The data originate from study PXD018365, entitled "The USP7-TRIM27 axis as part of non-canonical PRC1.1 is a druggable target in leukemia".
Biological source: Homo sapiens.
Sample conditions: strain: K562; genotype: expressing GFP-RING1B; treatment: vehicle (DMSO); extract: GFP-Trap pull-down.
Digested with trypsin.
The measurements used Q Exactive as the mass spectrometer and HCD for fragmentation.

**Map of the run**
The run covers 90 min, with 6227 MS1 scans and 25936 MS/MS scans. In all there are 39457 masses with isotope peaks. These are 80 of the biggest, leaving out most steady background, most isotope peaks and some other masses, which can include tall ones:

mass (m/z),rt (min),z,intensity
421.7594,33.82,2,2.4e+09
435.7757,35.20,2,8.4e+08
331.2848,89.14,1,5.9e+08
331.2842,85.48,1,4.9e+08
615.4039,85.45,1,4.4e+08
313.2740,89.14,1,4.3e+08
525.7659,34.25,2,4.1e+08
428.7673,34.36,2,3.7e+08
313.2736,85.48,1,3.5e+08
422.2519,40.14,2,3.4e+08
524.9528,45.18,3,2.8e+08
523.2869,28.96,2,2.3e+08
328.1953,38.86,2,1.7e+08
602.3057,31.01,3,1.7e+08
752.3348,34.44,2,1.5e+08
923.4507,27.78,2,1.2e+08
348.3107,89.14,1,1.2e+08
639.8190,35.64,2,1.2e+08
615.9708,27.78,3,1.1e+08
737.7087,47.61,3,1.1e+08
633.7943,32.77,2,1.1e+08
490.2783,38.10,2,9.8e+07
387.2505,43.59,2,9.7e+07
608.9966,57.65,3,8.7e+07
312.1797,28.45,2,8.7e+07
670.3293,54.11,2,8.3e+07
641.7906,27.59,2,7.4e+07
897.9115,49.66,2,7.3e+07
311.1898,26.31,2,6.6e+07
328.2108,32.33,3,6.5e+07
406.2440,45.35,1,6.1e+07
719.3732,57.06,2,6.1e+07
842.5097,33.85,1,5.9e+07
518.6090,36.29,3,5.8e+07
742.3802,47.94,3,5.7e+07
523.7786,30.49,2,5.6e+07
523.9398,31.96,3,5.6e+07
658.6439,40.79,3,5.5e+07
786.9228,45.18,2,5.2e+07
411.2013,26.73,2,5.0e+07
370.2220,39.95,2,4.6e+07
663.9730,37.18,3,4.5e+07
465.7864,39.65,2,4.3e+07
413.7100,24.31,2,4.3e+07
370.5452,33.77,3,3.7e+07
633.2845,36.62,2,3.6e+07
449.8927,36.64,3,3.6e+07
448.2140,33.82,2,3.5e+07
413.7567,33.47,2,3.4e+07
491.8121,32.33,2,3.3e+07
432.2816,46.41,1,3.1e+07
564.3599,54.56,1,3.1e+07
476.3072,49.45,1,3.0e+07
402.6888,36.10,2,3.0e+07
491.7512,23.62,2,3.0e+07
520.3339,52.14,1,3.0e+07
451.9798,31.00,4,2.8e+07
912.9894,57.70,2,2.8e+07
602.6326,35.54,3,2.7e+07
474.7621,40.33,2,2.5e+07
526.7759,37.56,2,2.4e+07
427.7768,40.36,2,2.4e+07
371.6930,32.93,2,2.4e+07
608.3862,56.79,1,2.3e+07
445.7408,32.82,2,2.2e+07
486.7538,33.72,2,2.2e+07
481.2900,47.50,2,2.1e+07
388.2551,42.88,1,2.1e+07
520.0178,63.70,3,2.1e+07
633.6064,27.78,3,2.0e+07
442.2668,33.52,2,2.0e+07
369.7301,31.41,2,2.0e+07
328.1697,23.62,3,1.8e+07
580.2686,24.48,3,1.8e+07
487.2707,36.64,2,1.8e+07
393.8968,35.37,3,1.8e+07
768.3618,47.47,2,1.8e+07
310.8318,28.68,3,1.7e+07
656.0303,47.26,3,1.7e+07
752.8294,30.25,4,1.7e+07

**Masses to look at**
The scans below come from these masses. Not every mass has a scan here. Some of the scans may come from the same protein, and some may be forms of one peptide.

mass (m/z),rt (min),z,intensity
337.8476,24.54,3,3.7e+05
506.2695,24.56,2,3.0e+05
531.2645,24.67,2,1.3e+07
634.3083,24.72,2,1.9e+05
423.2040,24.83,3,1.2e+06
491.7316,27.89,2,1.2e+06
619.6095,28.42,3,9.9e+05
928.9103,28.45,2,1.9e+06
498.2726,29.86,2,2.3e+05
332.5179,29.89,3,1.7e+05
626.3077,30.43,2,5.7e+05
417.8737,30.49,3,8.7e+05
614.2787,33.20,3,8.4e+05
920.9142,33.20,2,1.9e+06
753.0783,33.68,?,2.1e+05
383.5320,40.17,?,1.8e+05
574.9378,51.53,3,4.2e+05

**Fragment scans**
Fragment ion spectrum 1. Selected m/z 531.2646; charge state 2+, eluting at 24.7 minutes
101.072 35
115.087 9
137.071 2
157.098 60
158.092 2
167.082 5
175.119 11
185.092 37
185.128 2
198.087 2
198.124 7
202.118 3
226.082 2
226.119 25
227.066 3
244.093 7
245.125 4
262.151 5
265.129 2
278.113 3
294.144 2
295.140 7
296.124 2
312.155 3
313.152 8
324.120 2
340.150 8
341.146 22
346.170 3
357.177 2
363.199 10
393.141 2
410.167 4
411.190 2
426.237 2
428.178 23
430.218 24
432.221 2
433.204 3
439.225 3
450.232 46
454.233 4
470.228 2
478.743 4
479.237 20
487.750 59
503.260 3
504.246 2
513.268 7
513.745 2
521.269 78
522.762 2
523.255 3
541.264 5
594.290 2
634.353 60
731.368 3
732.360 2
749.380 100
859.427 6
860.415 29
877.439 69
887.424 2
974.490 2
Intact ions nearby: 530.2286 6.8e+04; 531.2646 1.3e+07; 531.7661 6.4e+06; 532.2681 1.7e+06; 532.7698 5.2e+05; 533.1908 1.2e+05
Peak annotations:
101.072 imm Q
157.098 a2+
158.092 y1-NH3+
167.082 b2-H2O+
175.119 y1+
185.092 b2+
185.128 int LA
198.124 int PQ-CO
226.119 int PQ
244.093 int QD
245.125 y2-NH3+
262.151 y2+
295.140 b3-H2O+
296.124 b3-NH3+
313.152 b3+
341.146 int PQD
346.170 y3-NH3+
357.177 int QDL
363.199 y3+
410.167 b4-H2O+
428.178 b4+
430.218 y8-H2O++
432.221 y4-H2O+
433.204 y4-NH3+
439.225 y8++
450.232 y4+
454.233 int PQDL
478.743 y9-H2O++
479.237 y9-NH3++
487.750 y9++
503.260 y5-H2O+
504.246 y5-NH3+
513.268 a5+
521.269 y5+
523.255 b5-H2O+
541.264 b5+
594.290 b6-H2O+
634.353 y6+
731.368 y7-H2O+
732.360 y7-NH3+
749.380 y7+
859.427 y8-H2O+
860.415 y8-NH3+
877.439 y8+
974.490 y9+
Peptide: SPQDLASTSR
Certainty: high
Protein: Chromobox protein homolog 8 (CBX8, Q9HC52)

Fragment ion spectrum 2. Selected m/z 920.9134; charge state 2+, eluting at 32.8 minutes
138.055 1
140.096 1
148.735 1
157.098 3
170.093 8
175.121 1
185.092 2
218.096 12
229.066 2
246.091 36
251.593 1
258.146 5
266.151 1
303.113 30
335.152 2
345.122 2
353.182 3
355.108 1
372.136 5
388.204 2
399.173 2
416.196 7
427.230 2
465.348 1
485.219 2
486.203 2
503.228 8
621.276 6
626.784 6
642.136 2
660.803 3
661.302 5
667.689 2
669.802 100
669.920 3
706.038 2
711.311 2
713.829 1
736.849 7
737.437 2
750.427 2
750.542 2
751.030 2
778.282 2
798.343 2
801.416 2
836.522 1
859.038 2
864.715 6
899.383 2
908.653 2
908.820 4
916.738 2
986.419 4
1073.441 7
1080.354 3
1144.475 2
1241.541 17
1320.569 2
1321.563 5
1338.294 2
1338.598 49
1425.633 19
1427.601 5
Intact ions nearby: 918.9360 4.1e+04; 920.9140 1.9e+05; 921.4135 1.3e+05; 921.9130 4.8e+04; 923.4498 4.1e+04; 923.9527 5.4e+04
Peak annotations:
157.098 int SP-CO
175.121 y1+
185.092 int SP
218.096 a2+
229.066 b2-NH3+
246.091 b2+
258.146 int GLS
266.151 int PPA
303.113 b3+
335.152 y2+
353.182 int SPPA
388.204 a4+
399.173 b4-NH3+
416.196 b4+
485.219 b5-H2O+
486.203 b5-NH3+
503.228 b5+
621.276 y12++
660.803 y13-H2O++
661.302 y13-H2O++ isotope
669.802 y13++
711.311 y6+
798.343 y7+
899.383 y8+
986.419 y9+
1073.441 y10+
1241.541 y12+
1320.569 y13-H2O+
1321.563 y13-NH3+
1338.598 y13+
1425.633 y14+
Peptide: NMGLSPPASSTSTSSTC[+57.0215]R
Certainty: high
Protein: Chromobox protein homolog 8 (CBX8, Q9HC52)

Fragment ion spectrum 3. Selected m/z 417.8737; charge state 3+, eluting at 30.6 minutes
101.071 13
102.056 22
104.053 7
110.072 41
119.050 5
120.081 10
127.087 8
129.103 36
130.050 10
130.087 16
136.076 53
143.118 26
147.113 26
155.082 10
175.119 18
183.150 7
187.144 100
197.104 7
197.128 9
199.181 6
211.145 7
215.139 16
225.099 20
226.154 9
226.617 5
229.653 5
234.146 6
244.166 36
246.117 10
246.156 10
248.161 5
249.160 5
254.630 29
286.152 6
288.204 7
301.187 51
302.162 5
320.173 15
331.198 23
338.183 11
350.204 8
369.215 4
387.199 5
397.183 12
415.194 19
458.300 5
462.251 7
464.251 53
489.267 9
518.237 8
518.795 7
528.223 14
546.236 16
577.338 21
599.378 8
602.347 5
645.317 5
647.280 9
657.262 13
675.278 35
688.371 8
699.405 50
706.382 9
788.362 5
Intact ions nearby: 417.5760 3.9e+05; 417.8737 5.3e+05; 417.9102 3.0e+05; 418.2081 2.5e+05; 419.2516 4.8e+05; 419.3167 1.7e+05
Peak annotations:
102.056 a1+
104.053 imm M
127.087 int GP-CO
129.103 y1-H2O+
130.087 y1-NH3+
136.076 imm Y
147.113 y1+
155.082 int GP
226.154 y2-H2O+
244.166 y2+
286.152 b2+
301.187 y3+
387.199 a3+
397.183 b3-H2O+
415.194 b3+
464.251 y4+
518.237 a4+
528.223 b4-H2O+
546.236 b4+
577.338 y5+
647.280 a5+
657.262 b5-H2O+
675.278 b5+
688.371 y6-H2O+
706.382 y6+
788.362 b6+
Peptide: EREMELYGPK
Certainty: high
Protein: Chromobox protein homolog 8 (CBX8, Q9HC52)

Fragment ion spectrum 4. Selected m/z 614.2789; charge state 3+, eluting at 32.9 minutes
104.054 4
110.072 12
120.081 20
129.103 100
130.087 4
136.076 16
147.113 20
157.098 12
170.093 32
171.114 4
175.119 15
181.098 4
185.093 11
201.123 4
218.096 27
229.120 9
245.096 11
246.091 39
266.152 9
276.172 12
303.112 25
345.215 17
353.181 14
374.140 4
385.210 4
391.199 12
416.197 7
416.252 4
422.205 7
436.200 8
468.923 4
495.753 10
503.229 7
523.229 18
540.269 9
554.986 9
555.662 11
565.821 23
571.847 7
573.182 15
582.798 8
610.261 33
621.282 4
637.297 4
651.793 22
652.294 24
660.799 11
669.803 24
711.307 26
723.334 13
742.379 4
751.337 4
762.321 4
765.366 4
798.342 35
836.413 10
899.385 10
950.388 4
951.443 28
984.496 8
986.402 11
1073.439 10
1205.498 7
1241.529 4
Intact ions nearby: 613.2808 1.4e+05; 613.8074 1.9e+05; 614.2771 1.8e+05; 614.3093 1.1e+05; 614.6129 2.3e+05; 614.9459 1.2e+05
Same neutral mass as scan 2, in a different charge state and at about the same time. Shared peaks include scan 2's b5+, y1+, y6+, y7+, y8+, y12+, y12++ and y13++.
Peak annotations:
104.054 imm M
175.119 y1+
218.096 a2+
246.091 b2+
266.152 int PPA
303.112 b3+
353.181 int SPPA
416.197 b4+
436.200 y3+
503.229 b5+
523.229 y4+
610.261 y5+
621.282 y12++
660.799 y13-H2O++
669.803 y13++
711.307 y6+
751.337 b8-NH3+
798.342 y7+
899.385 y8+
1241.529 y12+
Peptide: NMGLSPPASSTSTSSTC[+57.0215]R
Certainty: high
Protein: Chromobox protein homolog 8 (CBX8, Q9HC52)

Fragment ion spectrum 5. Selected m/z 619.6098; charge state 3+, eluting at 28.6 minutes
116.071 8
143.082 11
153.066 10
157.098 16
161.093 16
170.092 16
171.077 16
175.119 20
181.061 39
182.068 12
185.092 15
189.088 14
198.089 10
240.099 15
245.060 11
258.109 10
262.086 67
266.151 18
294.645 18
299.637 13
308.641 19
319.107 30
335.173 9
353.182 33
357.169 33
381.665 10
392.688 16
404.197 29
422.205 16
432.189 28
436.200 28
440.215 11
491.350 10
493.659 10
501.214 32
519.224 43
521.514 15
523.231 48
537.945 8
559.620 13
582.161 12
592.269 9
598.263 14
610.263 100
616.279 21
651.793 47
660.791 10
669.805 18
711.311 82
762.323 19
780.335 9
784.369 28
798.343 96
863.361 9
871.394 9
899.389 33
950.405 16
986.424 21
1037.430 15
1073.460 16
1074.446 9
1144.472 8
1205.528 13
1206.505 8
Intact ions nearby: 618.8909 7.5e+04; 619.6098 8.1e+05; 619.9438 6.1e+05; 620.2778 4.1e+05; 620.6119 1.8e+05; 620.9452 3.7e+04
Compared with scan 4, this peptide measures about 15.99 Da heavier. The peaks in common include that scan's y1+, y3+, y4+, y5+, y6+, y7+, y8+ and y13++. Moved by the same mass: scan 4's b2+ to 262.086, b3+ to 319.107, b4+ to 432.189, b5+ to 519.224.
Peak annotations:
157.098 int SP-CO
161.093 int ST-CO
171.077 int ST-H2O
175.119 y1+
185.092 int SP
189.088 int ST
198.089 b2-CH4SO+
245.060 b2-NH3+
262.086 b2+
266.151 int PPA
319.107 b3+
353.182 int SPPA
404.197 a4+
432.189 b4+
436.200 y3+
440.215 int PPASS
501.214 b5-H2O+
519.224 b5+
523.231 y4+
598.263 b6-H2O+
610.263 y5+
616.279 b6+
660.791 y13-H2O++
669.805 y13++
711.311 y6+
780.335 y7-H2O+
784.369 b8+
798.343 y7+
871.394 b9+
899.389 y8+
986.424 y9+
1073.460 y10+
Peptide: NM[+15.9949]GLSPPASSTSTSSTC[+57.0215]R
Certainty: high
Protein: Chromobox protein homolog 8 (CBX8, Q9HC52)

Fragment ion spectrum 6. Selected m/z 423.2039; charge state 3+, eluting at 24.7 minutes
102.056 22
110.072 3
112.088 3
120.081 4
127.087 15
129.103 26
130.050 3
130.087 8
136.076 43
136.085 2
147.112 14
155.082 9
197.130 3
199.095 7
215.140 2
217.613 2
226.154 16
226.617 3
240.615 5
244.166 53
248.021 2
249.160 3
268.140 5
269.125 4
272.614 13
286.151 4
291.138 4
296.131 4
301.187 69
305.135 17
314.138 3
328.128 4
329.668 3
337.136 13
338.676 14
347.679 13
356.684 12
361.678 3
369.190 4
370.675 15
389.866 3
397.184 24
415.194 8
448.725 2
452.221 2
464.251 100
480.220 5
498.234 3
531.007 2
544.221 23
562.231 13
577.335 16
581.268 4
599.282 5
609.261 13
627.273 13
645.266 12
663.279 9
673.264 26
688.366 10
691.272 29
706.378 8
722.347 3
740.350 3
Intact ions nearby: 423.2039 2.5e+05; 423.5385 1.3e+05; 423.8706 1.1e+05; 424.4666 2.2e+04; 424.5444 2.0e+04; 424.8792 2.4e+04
Relative to scan 3, the neutral mass is about 15.99 Da heavier. The peaks in common include scan 3's b2+, b3+, y1+, y2+, y3+, y4+, y5+ and y6+. Shifted by that mass: that scan's b4+ to 562.231, b5+ to 691.272.
Peak annotations:
102.056 a1+
112.088 imm R-NH3
127.087 int GP-CO
129.103 y1-H2O+
130.087 y1-NH3+
136.076 imm Y
147.112 y1+
155.082 int GP
199.095 b3-H2O++
226.154 y2-H2O+
244.166 y2+
268.140 b2-H2O+
269.125 b2-NH3+
272.614 b4-H2O++
286.151 b2+
301.187 y3+
337.136 b5-H2O++
397.184 b3-H2O+
415.194 b3+
464.251 y4+
498.234 b4-CH4SO+
544.221 b4-H2O+
562.231 b4+
577.335 y5+
627.273 b5-CH4SO+
663.279 a5+
673.264 b5-H2O+
688.366 y6-H2O+
691.272 b5+
706.378 y6+
Peptide: EREM[+15.9949]ELYGPK
Certainty: high
Protein: Chromobox protein homolog 8 (CBX8, Q9HC52)

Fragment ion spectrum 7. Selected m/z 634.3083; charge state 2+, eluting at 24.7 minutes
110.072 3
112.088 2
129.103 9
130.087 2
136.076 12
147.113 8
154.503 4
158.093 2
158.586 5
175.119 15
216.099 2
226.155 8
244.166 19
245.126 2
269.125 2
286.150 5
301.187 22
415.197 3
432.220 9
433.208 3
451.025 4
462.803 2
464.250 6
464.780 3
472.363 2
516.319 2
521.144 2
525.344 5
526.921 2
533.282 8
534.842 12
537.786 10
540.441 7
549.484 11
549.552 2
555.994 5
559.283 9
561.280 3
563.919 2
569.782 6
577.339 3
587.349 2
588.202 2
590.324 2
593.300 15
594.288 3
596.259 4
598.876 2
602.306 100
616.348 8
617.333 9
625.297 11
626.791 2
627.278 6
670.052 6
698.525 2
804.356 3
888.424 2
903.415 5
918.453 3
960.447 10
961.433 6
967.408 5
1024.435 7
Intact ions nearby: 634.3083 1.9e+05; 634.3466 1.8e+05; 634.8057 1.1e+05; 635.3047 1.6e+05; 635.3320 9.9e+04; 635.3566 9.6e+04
Same neutral mass as scan 6, in a different charge state and at about the same time. Recurring here: that scan's b2+, b3+, y1+, y2+, y3+, y4+ and y5+.
Peak annotations:
112.088 imm R-NH3
129.103 y1-H2O+
130.087 y1-NH3+
136.076 imm Y
147.113 y1+
226.155 y2-H2O+
244.166 y2+
269.125 b2-NH3+
286.150 b2+
301.187 y3+
415.197 b3+
464.250 y4+
537.786 y9-CH4SO++
569.782 y9++
577.339 y5+
602.306 precursor-CH4SO++
625.297 precursor-H2O++
627.278 b5-CH4SO+
804.356 b6+
903.415 b7-CH4SO+
918.453 y8-CH4SO+
960.447 b8-CH4SO+
967.408 b7+
1024.435 b8+
Peptide: EREM[+15.9949]ELYGPK
Certainty: fairly high
Protein: Chromobox protein homolog 8 (CBX8, Q9HC52)

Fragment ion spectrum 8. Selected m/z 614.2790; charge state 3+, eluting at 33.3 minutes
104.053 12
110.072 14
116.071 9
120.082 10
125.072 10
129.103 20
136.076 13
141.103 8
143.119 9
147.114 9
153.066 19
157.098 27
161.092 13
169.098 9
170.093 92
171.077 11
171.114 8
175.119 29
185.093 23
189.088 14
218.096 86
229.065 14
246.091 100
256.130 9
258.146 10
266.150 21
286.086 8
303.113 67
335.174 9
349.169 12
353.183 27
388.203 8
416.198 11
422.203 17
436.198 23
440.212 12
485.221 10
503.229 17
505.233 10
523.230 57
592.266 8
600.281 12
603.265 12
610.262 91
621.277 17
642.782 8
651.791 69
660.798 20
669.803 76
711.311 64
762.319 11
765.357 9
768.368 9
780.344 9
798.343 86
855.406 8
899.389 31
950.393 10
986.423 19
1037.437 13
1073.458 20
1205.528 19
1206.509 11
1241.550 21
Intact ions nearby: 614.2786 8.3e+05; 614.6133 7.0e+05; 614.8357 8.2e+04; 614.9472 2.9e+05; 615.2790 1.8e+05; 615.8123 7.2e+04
The same precursor as scan 4 and at about the same time. The peaks in common include that scan's y4+, y5+, y6+, y7+, y8+, y12+, y12++ and y13++.
Peak annotations:
104.053 imm M
141.103 int PA-CO
143.119 int GL-CO
157.098 int SP-CO
161.092 int ST-CO
169.098 int PA
171.077 int ST-H2O
171.114 int GL
175.119 y1+
185.093 int SP
189.088 int ST
218.096 a2+
229.065 b2-NH3+
246.091 b2+
256.130 int PAS
258.146 int GLS
266.150 int PPA
286.086 b3-NH3+
303.113 b3+
353.183 int SPPA
388.203 a4+
416.198 b4+
436.198 y3+
440.212 int PPASS
485.221 b5-H2O+
503.229 b5+
523.230 y4+
600.281 b6+
610.262 y5+
621.277 y12++
660.798 y13-H2O++
669.803 y13++
711.311 y6+
768.368 b8+
798.343 y7+
855.406 b9+
899.389 y8+
986.423 y9+
1073.458 y10+
1241.550 y12+
Peptide: NMGLSPPASSTSTSSTC[+57.0215]R
Certainty: high
Protein: Chromobox protein homolog 8 (CBX8, Q9HC52)

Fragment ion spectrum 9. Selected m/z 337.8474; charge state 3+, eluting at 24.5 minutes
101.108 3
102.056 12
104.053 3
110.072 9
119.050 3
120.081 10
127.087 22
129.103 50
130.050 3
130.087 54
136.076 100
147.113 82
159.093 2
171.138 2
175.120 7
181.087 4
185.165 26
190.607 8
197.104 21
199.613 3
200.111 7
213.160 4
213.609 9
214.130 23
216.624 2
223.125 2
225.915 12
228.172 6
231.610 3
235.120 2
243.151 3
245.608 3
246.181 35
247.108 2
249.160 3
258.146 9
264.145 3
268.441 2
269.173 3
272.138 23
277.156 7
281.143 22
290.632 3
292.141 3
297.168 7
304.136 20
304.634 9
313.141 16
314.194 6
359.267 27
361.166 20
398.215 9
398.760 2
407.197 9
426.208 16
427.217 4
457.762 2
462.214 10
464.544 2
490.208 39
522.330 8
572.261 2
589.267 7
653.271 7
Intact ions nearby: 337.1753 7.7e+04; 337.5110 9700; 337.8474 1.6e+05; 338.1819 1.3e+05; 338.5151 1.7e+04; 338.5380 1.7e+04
Peak annotations:
101.108 imm K
102.056 imm E
104.053 imm M
129.103 y1-H2O+
130.087 y1-NH3+
136.076 imm Y
147.113 y1+
181.087 b3++
185.165 int LV-CO
197.104 b2-NH3+
213.160 int LV
214.130 b2+
228.172 y2-H2O+
245.608 b4++
246.181 y2+
249.160 int YL-CO
277.156 int YL
297.168 b3-CH4SO+
359.267 y3+
361.166 b3+
426.208 b4-CH4SO+
462.214 a4+
490.208 b4+
522.330 y4+
653.271 b5+
Peptide: GRM[+15.9949]EYLVK
Certainty: high
Protein: Chromobox protein homolog 8 (CBX8, Q9HC52)

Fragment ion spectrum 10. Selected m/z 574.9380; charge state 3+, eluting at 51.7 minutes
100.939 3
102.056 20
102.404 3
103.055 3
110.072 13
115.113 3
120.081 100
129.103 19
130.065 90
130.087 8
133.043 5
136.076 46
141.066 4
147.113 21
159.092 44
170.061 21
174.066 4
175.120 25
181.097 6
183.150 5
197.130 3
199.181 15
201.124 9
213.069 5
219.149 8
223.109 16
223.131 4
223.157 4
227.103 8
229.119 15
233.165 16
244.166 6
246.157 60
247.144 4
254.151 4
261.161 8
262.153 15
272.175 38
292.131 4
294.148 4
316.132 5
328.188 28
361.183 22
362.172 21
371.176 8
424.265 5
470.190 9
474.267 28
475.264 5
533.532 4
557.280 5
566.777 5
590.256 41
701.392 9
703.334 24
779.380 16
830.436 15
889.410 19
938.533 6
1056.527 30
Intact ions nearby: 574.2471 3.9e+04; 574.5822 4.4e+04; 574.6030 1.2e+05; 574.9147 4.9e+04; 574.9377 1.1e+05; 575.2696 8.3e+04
Peak annotations:
102.056 imm E
136.076 imm Y
159.092 imm W
175.120 y1+
181.097 y3++
223.109 a2+
246.157 y2+
361.183 y3+
470.190 int PEEN
474.267 y4+
701.392 y6+
830.436 y7+
1056.527 y9+
Peptide: YSTWEPEENILDAR
Certainty: high
Protein: Chromobox protein homolog 8 (CBX8, Q9HC52)

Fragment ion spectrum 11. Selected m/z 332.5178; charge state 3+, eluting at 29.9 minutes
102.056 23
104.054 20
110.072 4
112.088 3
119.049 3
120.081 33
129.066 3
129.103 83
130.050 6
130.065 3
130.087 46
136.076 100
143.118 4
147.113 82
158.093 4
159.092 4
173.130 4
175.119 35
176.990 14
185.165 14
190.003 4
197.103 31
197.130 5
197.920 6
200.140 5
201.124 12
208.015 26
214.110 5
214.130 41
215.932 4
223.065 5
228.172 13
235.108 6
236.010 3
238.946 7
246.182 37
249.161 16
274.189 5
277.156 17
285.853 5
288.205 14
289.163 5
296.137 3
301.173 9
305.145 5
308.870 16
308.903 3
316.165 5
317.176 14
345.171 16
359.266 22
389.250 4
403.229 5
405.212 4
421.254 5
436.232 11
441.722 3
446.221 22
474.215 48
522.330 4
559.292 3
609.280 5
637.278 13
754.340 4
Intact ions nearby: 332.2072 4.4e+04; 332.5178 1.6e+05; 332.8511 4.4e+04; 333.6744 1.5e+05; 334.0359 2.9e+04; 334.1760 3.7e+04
Relative to scan 9, the neutral mass is about 15.99 Da lighter. The peaks in common include that scan's b2+, y1+, y2+, y3+ and y4+. Shifted by that mass: scan 9's b3+ to 345.171, b4+ to 474.215, b5+ to 637.278.
Peak annotations:
102.056 imm E
104.054 imm M
112.088 imm R-NH3
129.103 y1-H2O+
130.087 y1-NH3+
136.076 imm Y
147.113 y1+
197.103 b2-NH3+
214.130 b2+
228.172 y2-H2O+
246.182 y2+
249.161 int YL-CO
277.156 int YL
317.176 a3+
345.171 b3+
359.266 y3+
446.221 a4+
474.215 b4+
522.330 y4+
609.280 a5+
637.278 b5+
Peptide: GRMEYLVK
Certainty: high
Protein: Chromobox protein homolog 8 (CBX8, Q9HC52)

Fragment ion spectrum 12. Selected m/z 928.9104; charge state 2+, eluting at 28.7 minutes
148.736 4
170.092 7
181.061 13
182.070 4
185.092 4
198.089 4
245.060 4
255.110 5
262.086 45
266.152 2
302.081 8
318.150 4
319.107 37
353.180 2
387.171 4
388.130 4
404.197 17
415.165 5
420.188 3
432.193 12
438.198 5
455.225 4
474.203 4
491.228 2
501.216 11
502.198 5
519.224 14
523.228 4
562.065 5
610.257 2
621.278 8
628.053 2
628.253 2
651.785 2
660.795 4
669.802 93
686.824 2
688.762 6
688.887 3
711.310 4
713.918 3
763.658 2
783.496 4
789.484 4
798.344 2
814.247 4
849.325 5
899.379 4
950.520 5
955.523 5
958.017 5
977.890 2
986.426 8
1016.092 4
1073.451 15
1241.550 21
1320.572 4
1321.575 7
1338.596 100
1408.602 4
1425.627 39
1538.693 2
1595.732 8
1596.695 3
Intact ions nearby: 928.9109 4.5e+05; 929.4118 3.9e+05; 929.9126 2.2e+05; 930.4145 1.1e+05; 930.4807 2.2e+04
The same neutral mass as scan 5, in a different charge state and at about the same time. The peaks in common include scan 5's y4+, y5+, y6+, y7+, y8+, y9+, y10+ and y13++.
Peak annotations:
185.092 int SP
198.089 b2-CH4SO+
245.060 b2-NH3+
255.110 b3-CH4SO+
262.086 b2+
266.152 int PPA
302.081 b3-NH3+
318.150 int M[+15.9949]GL
319.107 b3+
353.180 int SPPA
404.197 a4+
415.165 b4-NH3+
432.193 b4+
455.225 b5-CH4SO+
491.228 a5+
501.216 b5-H2O+
502.198 b5-NH3+
519.224 b5+
523.228 y4+
610.257 y5+
621.278 y12++
660.795 y13-H2O++
669.802 y13++
711.310 y6+
798.344 y7+
899.379 y8+
986.426 y9+
1073.451 y10+
1241.550 y12+
1320.572 y13-H2O+
1321.575 y13-NH3+
1338.596 y13+
1408.602 y14-NH3+
1425.627 y14+
1538.693 y15+
1595.732 y16+
Peptide: NM[+15.9949]GLSPPASSTSTSSTC[+57.0215]R
Certainty: high
Protein: Chromobox protein homolog 8 (CBX8, Q9HC52)

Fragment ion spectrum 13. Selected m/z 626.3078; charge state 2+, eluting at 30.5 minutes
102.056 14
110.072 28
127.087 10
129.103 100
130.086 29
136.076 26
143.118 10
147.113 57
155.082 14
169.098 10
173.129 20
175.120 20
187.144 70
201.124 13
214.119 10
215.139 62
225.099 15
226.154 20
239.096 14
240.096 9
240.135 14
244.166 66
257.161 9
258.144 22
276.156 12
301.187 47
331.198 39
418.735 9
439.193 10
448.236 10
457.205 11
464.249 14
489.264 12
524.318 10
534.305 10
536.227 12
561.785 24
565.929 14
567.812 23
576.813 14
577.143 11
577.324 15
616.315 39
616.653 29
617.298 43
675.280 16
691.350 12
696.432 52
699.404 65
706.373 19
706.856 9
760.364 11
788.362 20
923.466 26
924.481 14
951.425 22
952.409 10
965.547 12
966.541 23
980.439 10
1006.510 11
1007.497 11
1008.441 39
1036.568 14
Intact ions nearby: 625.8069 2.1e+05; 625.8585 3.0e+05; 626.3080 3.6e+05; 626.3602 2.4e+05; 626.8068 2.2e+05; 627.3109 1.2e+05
Same neutral mass as scan 3, in a different charge state and at about the same time. Shared peaks include that scan's b5+, b6+, y1+, y2+, y3+, y4+ and y6+.
Peak annotations:
102.056 a1+
129.103 y1-H2O+
130.086 y1-NH3+
136.076 imm Y
147.113 y1+
226.154 y2-H2O+
244.166 y2+
301.187 y3+
464.249 y4+
561.785 y9++
617.298 precursor-H2O++
675.280 b5+
706.373 y6+
760.364 a6+
788.362 b6+
951.425 b7+
1008.441 b8+
Peptide: EREMELYGPK
Certainty: high
Protein: Chromobox protein homolog 8 (CBX8, Q9HC52)

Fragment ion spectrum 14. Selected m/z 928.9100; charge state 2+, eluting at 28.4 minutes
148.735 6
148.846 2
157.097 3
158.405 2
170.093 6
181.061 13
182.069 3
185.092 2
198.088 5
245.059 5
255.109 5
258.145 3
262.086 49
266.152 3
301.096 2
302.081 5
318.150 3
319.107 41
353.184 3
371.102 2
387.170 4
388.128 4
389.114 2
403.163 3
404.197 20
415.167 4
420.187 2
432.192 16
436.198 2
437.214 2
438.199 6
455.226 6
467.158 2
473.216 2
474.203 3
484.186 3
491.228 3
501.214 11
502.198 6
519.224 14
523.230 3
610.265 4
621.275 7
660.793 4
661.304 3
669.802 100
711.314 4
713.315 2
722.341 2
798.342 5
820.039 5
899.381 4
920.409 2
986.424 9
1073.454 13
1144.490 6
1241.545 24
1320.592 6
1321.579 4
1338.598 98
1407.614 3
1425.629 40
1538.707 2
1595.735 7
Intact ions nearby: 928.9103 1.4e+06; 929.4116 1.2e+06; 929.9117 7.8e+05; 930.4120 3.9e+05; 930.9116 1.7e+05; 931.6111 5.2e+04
Same precursor as scan 12 and at about the same time. The peaks in common include that scan's y10+, y12+, y12++, y13+, y13++, y14+, y15+ and y16+.
Peak annotations:
157.097 int SP-CO
185.092 int SP
198.088 b2-CH4SO+
245.059 b2-NH3+
255.109 b3-CH4SO+
258.145 int GLS
262.086 b2+
266.152 int PPA
301.096 b3-H2O+
302.081 b3-NH3+
318.150 int M[+15.9949]GL
319.107 b3+
353.184 int SPPA
404.197 a4+
415.167 b4-NH3+
432.192 b4+
436.198 y3+
455.226 b5-CH4SO+
491.228 a5+
501.214 b5-H2O+
502.198 b5-NH3+
519.224 b5+
523.230 y4+
610.265 y5+
621.275 y12++
660.793 y13-H2O++
669.802 y13++
711.314 y6+
798.342 y7+
986.424 y9+
1073.454 y10+
1144.490 y11+
1241.545 y12+
1320.592 y13-H2O+
1321.579 y13-NH3+
1338.598 y13+
1407.614 y14-H2O+
1425.629 y14+
1538.707 y15+
1595.735 y16+
Peptide: NM[+15.9949]GLSPPASSTSTSSTC[+57.0215]R
Certainty: high
Protein: Chromobox protein homolog 8 (CBX8, Q9HC52)

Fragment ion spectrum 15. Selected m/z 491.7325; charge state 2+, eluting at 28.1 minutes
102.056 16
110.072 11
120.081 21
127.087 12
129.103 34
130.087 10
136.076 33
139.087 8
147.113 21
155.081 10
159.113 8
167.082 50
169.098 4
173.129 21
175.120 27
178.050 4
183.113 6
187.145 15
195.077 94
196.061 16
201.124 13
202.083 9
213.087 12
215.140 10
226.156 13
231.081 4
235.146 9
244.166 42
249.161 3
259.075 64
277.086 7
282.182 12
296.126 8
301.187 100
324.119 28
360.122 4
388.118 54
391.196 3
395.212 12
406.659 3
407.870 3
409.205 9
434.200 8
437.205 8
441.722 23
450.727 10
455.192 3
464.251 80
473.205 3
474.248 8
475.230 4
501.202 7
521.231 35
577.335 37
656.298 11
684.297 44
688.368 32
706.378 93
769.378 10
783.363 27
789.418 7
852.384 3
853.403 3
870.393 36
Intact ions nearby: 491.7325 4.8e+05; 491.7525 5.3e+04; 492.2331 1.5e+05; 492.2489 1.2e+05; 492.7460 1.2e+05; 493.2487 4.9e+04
Compared with scan 6, the neutral mass is about 285.14 Da lighter. Shared peaks include that scan's y1+, y2+, y3+, y4+, y5+ and y6+. Shifted by that mass: scan 6's b4+ to 277.086 (b2+ here).
Peak annotations:
102.056 a1+
127.087 int GP-CO
129.103 y1-H2O+
130.087 y1-NH3+
136.076 imm Y
147.113 y1+
155.081 int GP
213.087 b2-CH4SO+
226.156 y2-H2O+
244.166 y2+
259.075 b2-H2O+
277.086 b2+
301.187 y3+
388.118 b3-H2O+
464.251 y4+
501.202 b4-H2O+
577.335 y5+
688.368 y6-H2O+
706.378 y6+
789.418 y7-CH4SO+
Peptide: EM[+15.9949]ELYGPK
Certainty: high
Protein: Chromobox protein homolog 8 (CBX8, Q9HC52)

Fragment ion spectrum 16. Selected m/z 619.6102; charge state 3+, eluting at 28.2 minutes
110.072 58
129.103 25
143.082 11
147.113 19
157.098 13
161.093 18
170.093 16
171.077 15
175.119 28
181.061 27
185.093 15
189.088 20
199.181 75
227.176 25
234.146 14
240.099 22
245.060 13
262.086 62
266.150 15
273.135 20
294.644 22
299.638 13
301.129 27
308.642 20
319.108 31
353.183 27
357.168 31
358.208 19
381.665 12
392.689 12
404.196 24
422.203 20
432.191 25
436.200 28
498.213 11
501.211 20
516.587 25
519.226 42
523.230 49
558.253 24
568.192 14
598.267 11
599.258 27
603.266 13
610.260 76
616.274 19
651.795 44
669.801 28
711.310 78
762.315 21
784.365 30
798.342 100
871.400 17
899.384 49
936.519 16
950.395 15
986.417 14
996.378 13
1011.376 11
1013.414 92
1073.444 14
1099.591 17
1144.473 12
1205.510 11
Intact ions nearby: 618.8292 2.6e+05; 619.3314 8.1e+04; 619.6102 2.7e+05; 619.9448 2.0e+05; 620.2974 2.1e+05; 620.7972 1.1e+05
Same precursor as scan 5 and at about the same time. Recurring here: scan 5's y4+, y5+, y6+, y7+, y8+, y9+, y10+ and y13++.
Peak annotations:
157.098 int SP-CO
161.093 int ST-CO
171.077 int ST-H2O
175.119 y1+
185.093 int SP
189.088 int ST
245.060 b2-NH3+
262.086 b2+
266.150 int PPA
319.108 b3+
353.183 int SPPA
404.196 a4+
432.191 b4+
436.200 y3+
501.211 b5-H2O+
519.226 b5+
523.230 y4+
598.267 b6-H2O+
599.258 b6-NH3+
610.260 y5+
616.274 b6+
669.801 y13++
711.310 y6+
784.365 b8+
798.342 y7+
871.400 b9+
899.384 y8+
986.417 y9+
1073.444 y10+
Peptide: NM[+15.9949]GLSPPASSTSTSSTC[+57.0215]R
Certainty: high
Protein: Chromobox protein homolog 8 (CBX8, Q9HC52)

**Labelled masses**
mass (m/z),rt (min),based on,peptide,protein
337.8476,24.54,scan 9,GRM[+15.9949]EYLVK,CBX8
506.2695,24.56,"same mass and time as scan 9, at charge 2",GRM[+15.9949]EYLVK,CBX8
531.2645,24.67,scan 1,SPQDLASTSR,CBX8
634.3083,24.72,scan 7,EREM[+15.9949]ELYGPK,CBX8
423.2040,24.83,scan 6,EREM[+15.9949]ELYGPK,CBX8
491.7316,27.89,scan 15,EM[+15.9949]ELYGPK,CBX8
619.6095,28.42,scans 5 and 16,NM[+15.9949]GLSPPASSTSTSSTC[+57.0215]R,CBX8
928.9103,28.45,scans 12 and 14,NM[+15.9949]GLSPPASSTSTSSTC[+57.0215]R,CBX8
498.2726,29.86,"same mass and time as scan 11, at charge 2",GRMEYLVK,CBX8
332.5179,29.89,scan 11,GRMEYLVK,CBX8
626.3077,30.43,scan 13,EREMELYGPK,CBX8
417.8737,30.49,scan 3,EREMELYGPK,CBX8
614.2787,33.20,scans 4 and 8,NMGLSPPASSTSTSSTC[+57.0215]R,CBX8
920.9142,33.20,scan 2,NMGLSPPASSTSTSSTC[+57.0215]R,CBX8
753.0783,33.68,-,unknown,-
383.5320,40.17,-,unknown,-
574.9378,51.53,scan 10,YSTWEPEENILDAR,CBX8

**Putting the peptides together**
- Scans 1, 2, 3, 4, 5, 6, 7, 8, 9, 10, 11, 12, 13, 14, 15 and 16: 6 peptides of Chromobox protein homolog 8 (CBX8, Q9HC52). These scans cover residues 24-31, 39-52, 61-70, 110-119 and 126-143 of its 389 residues.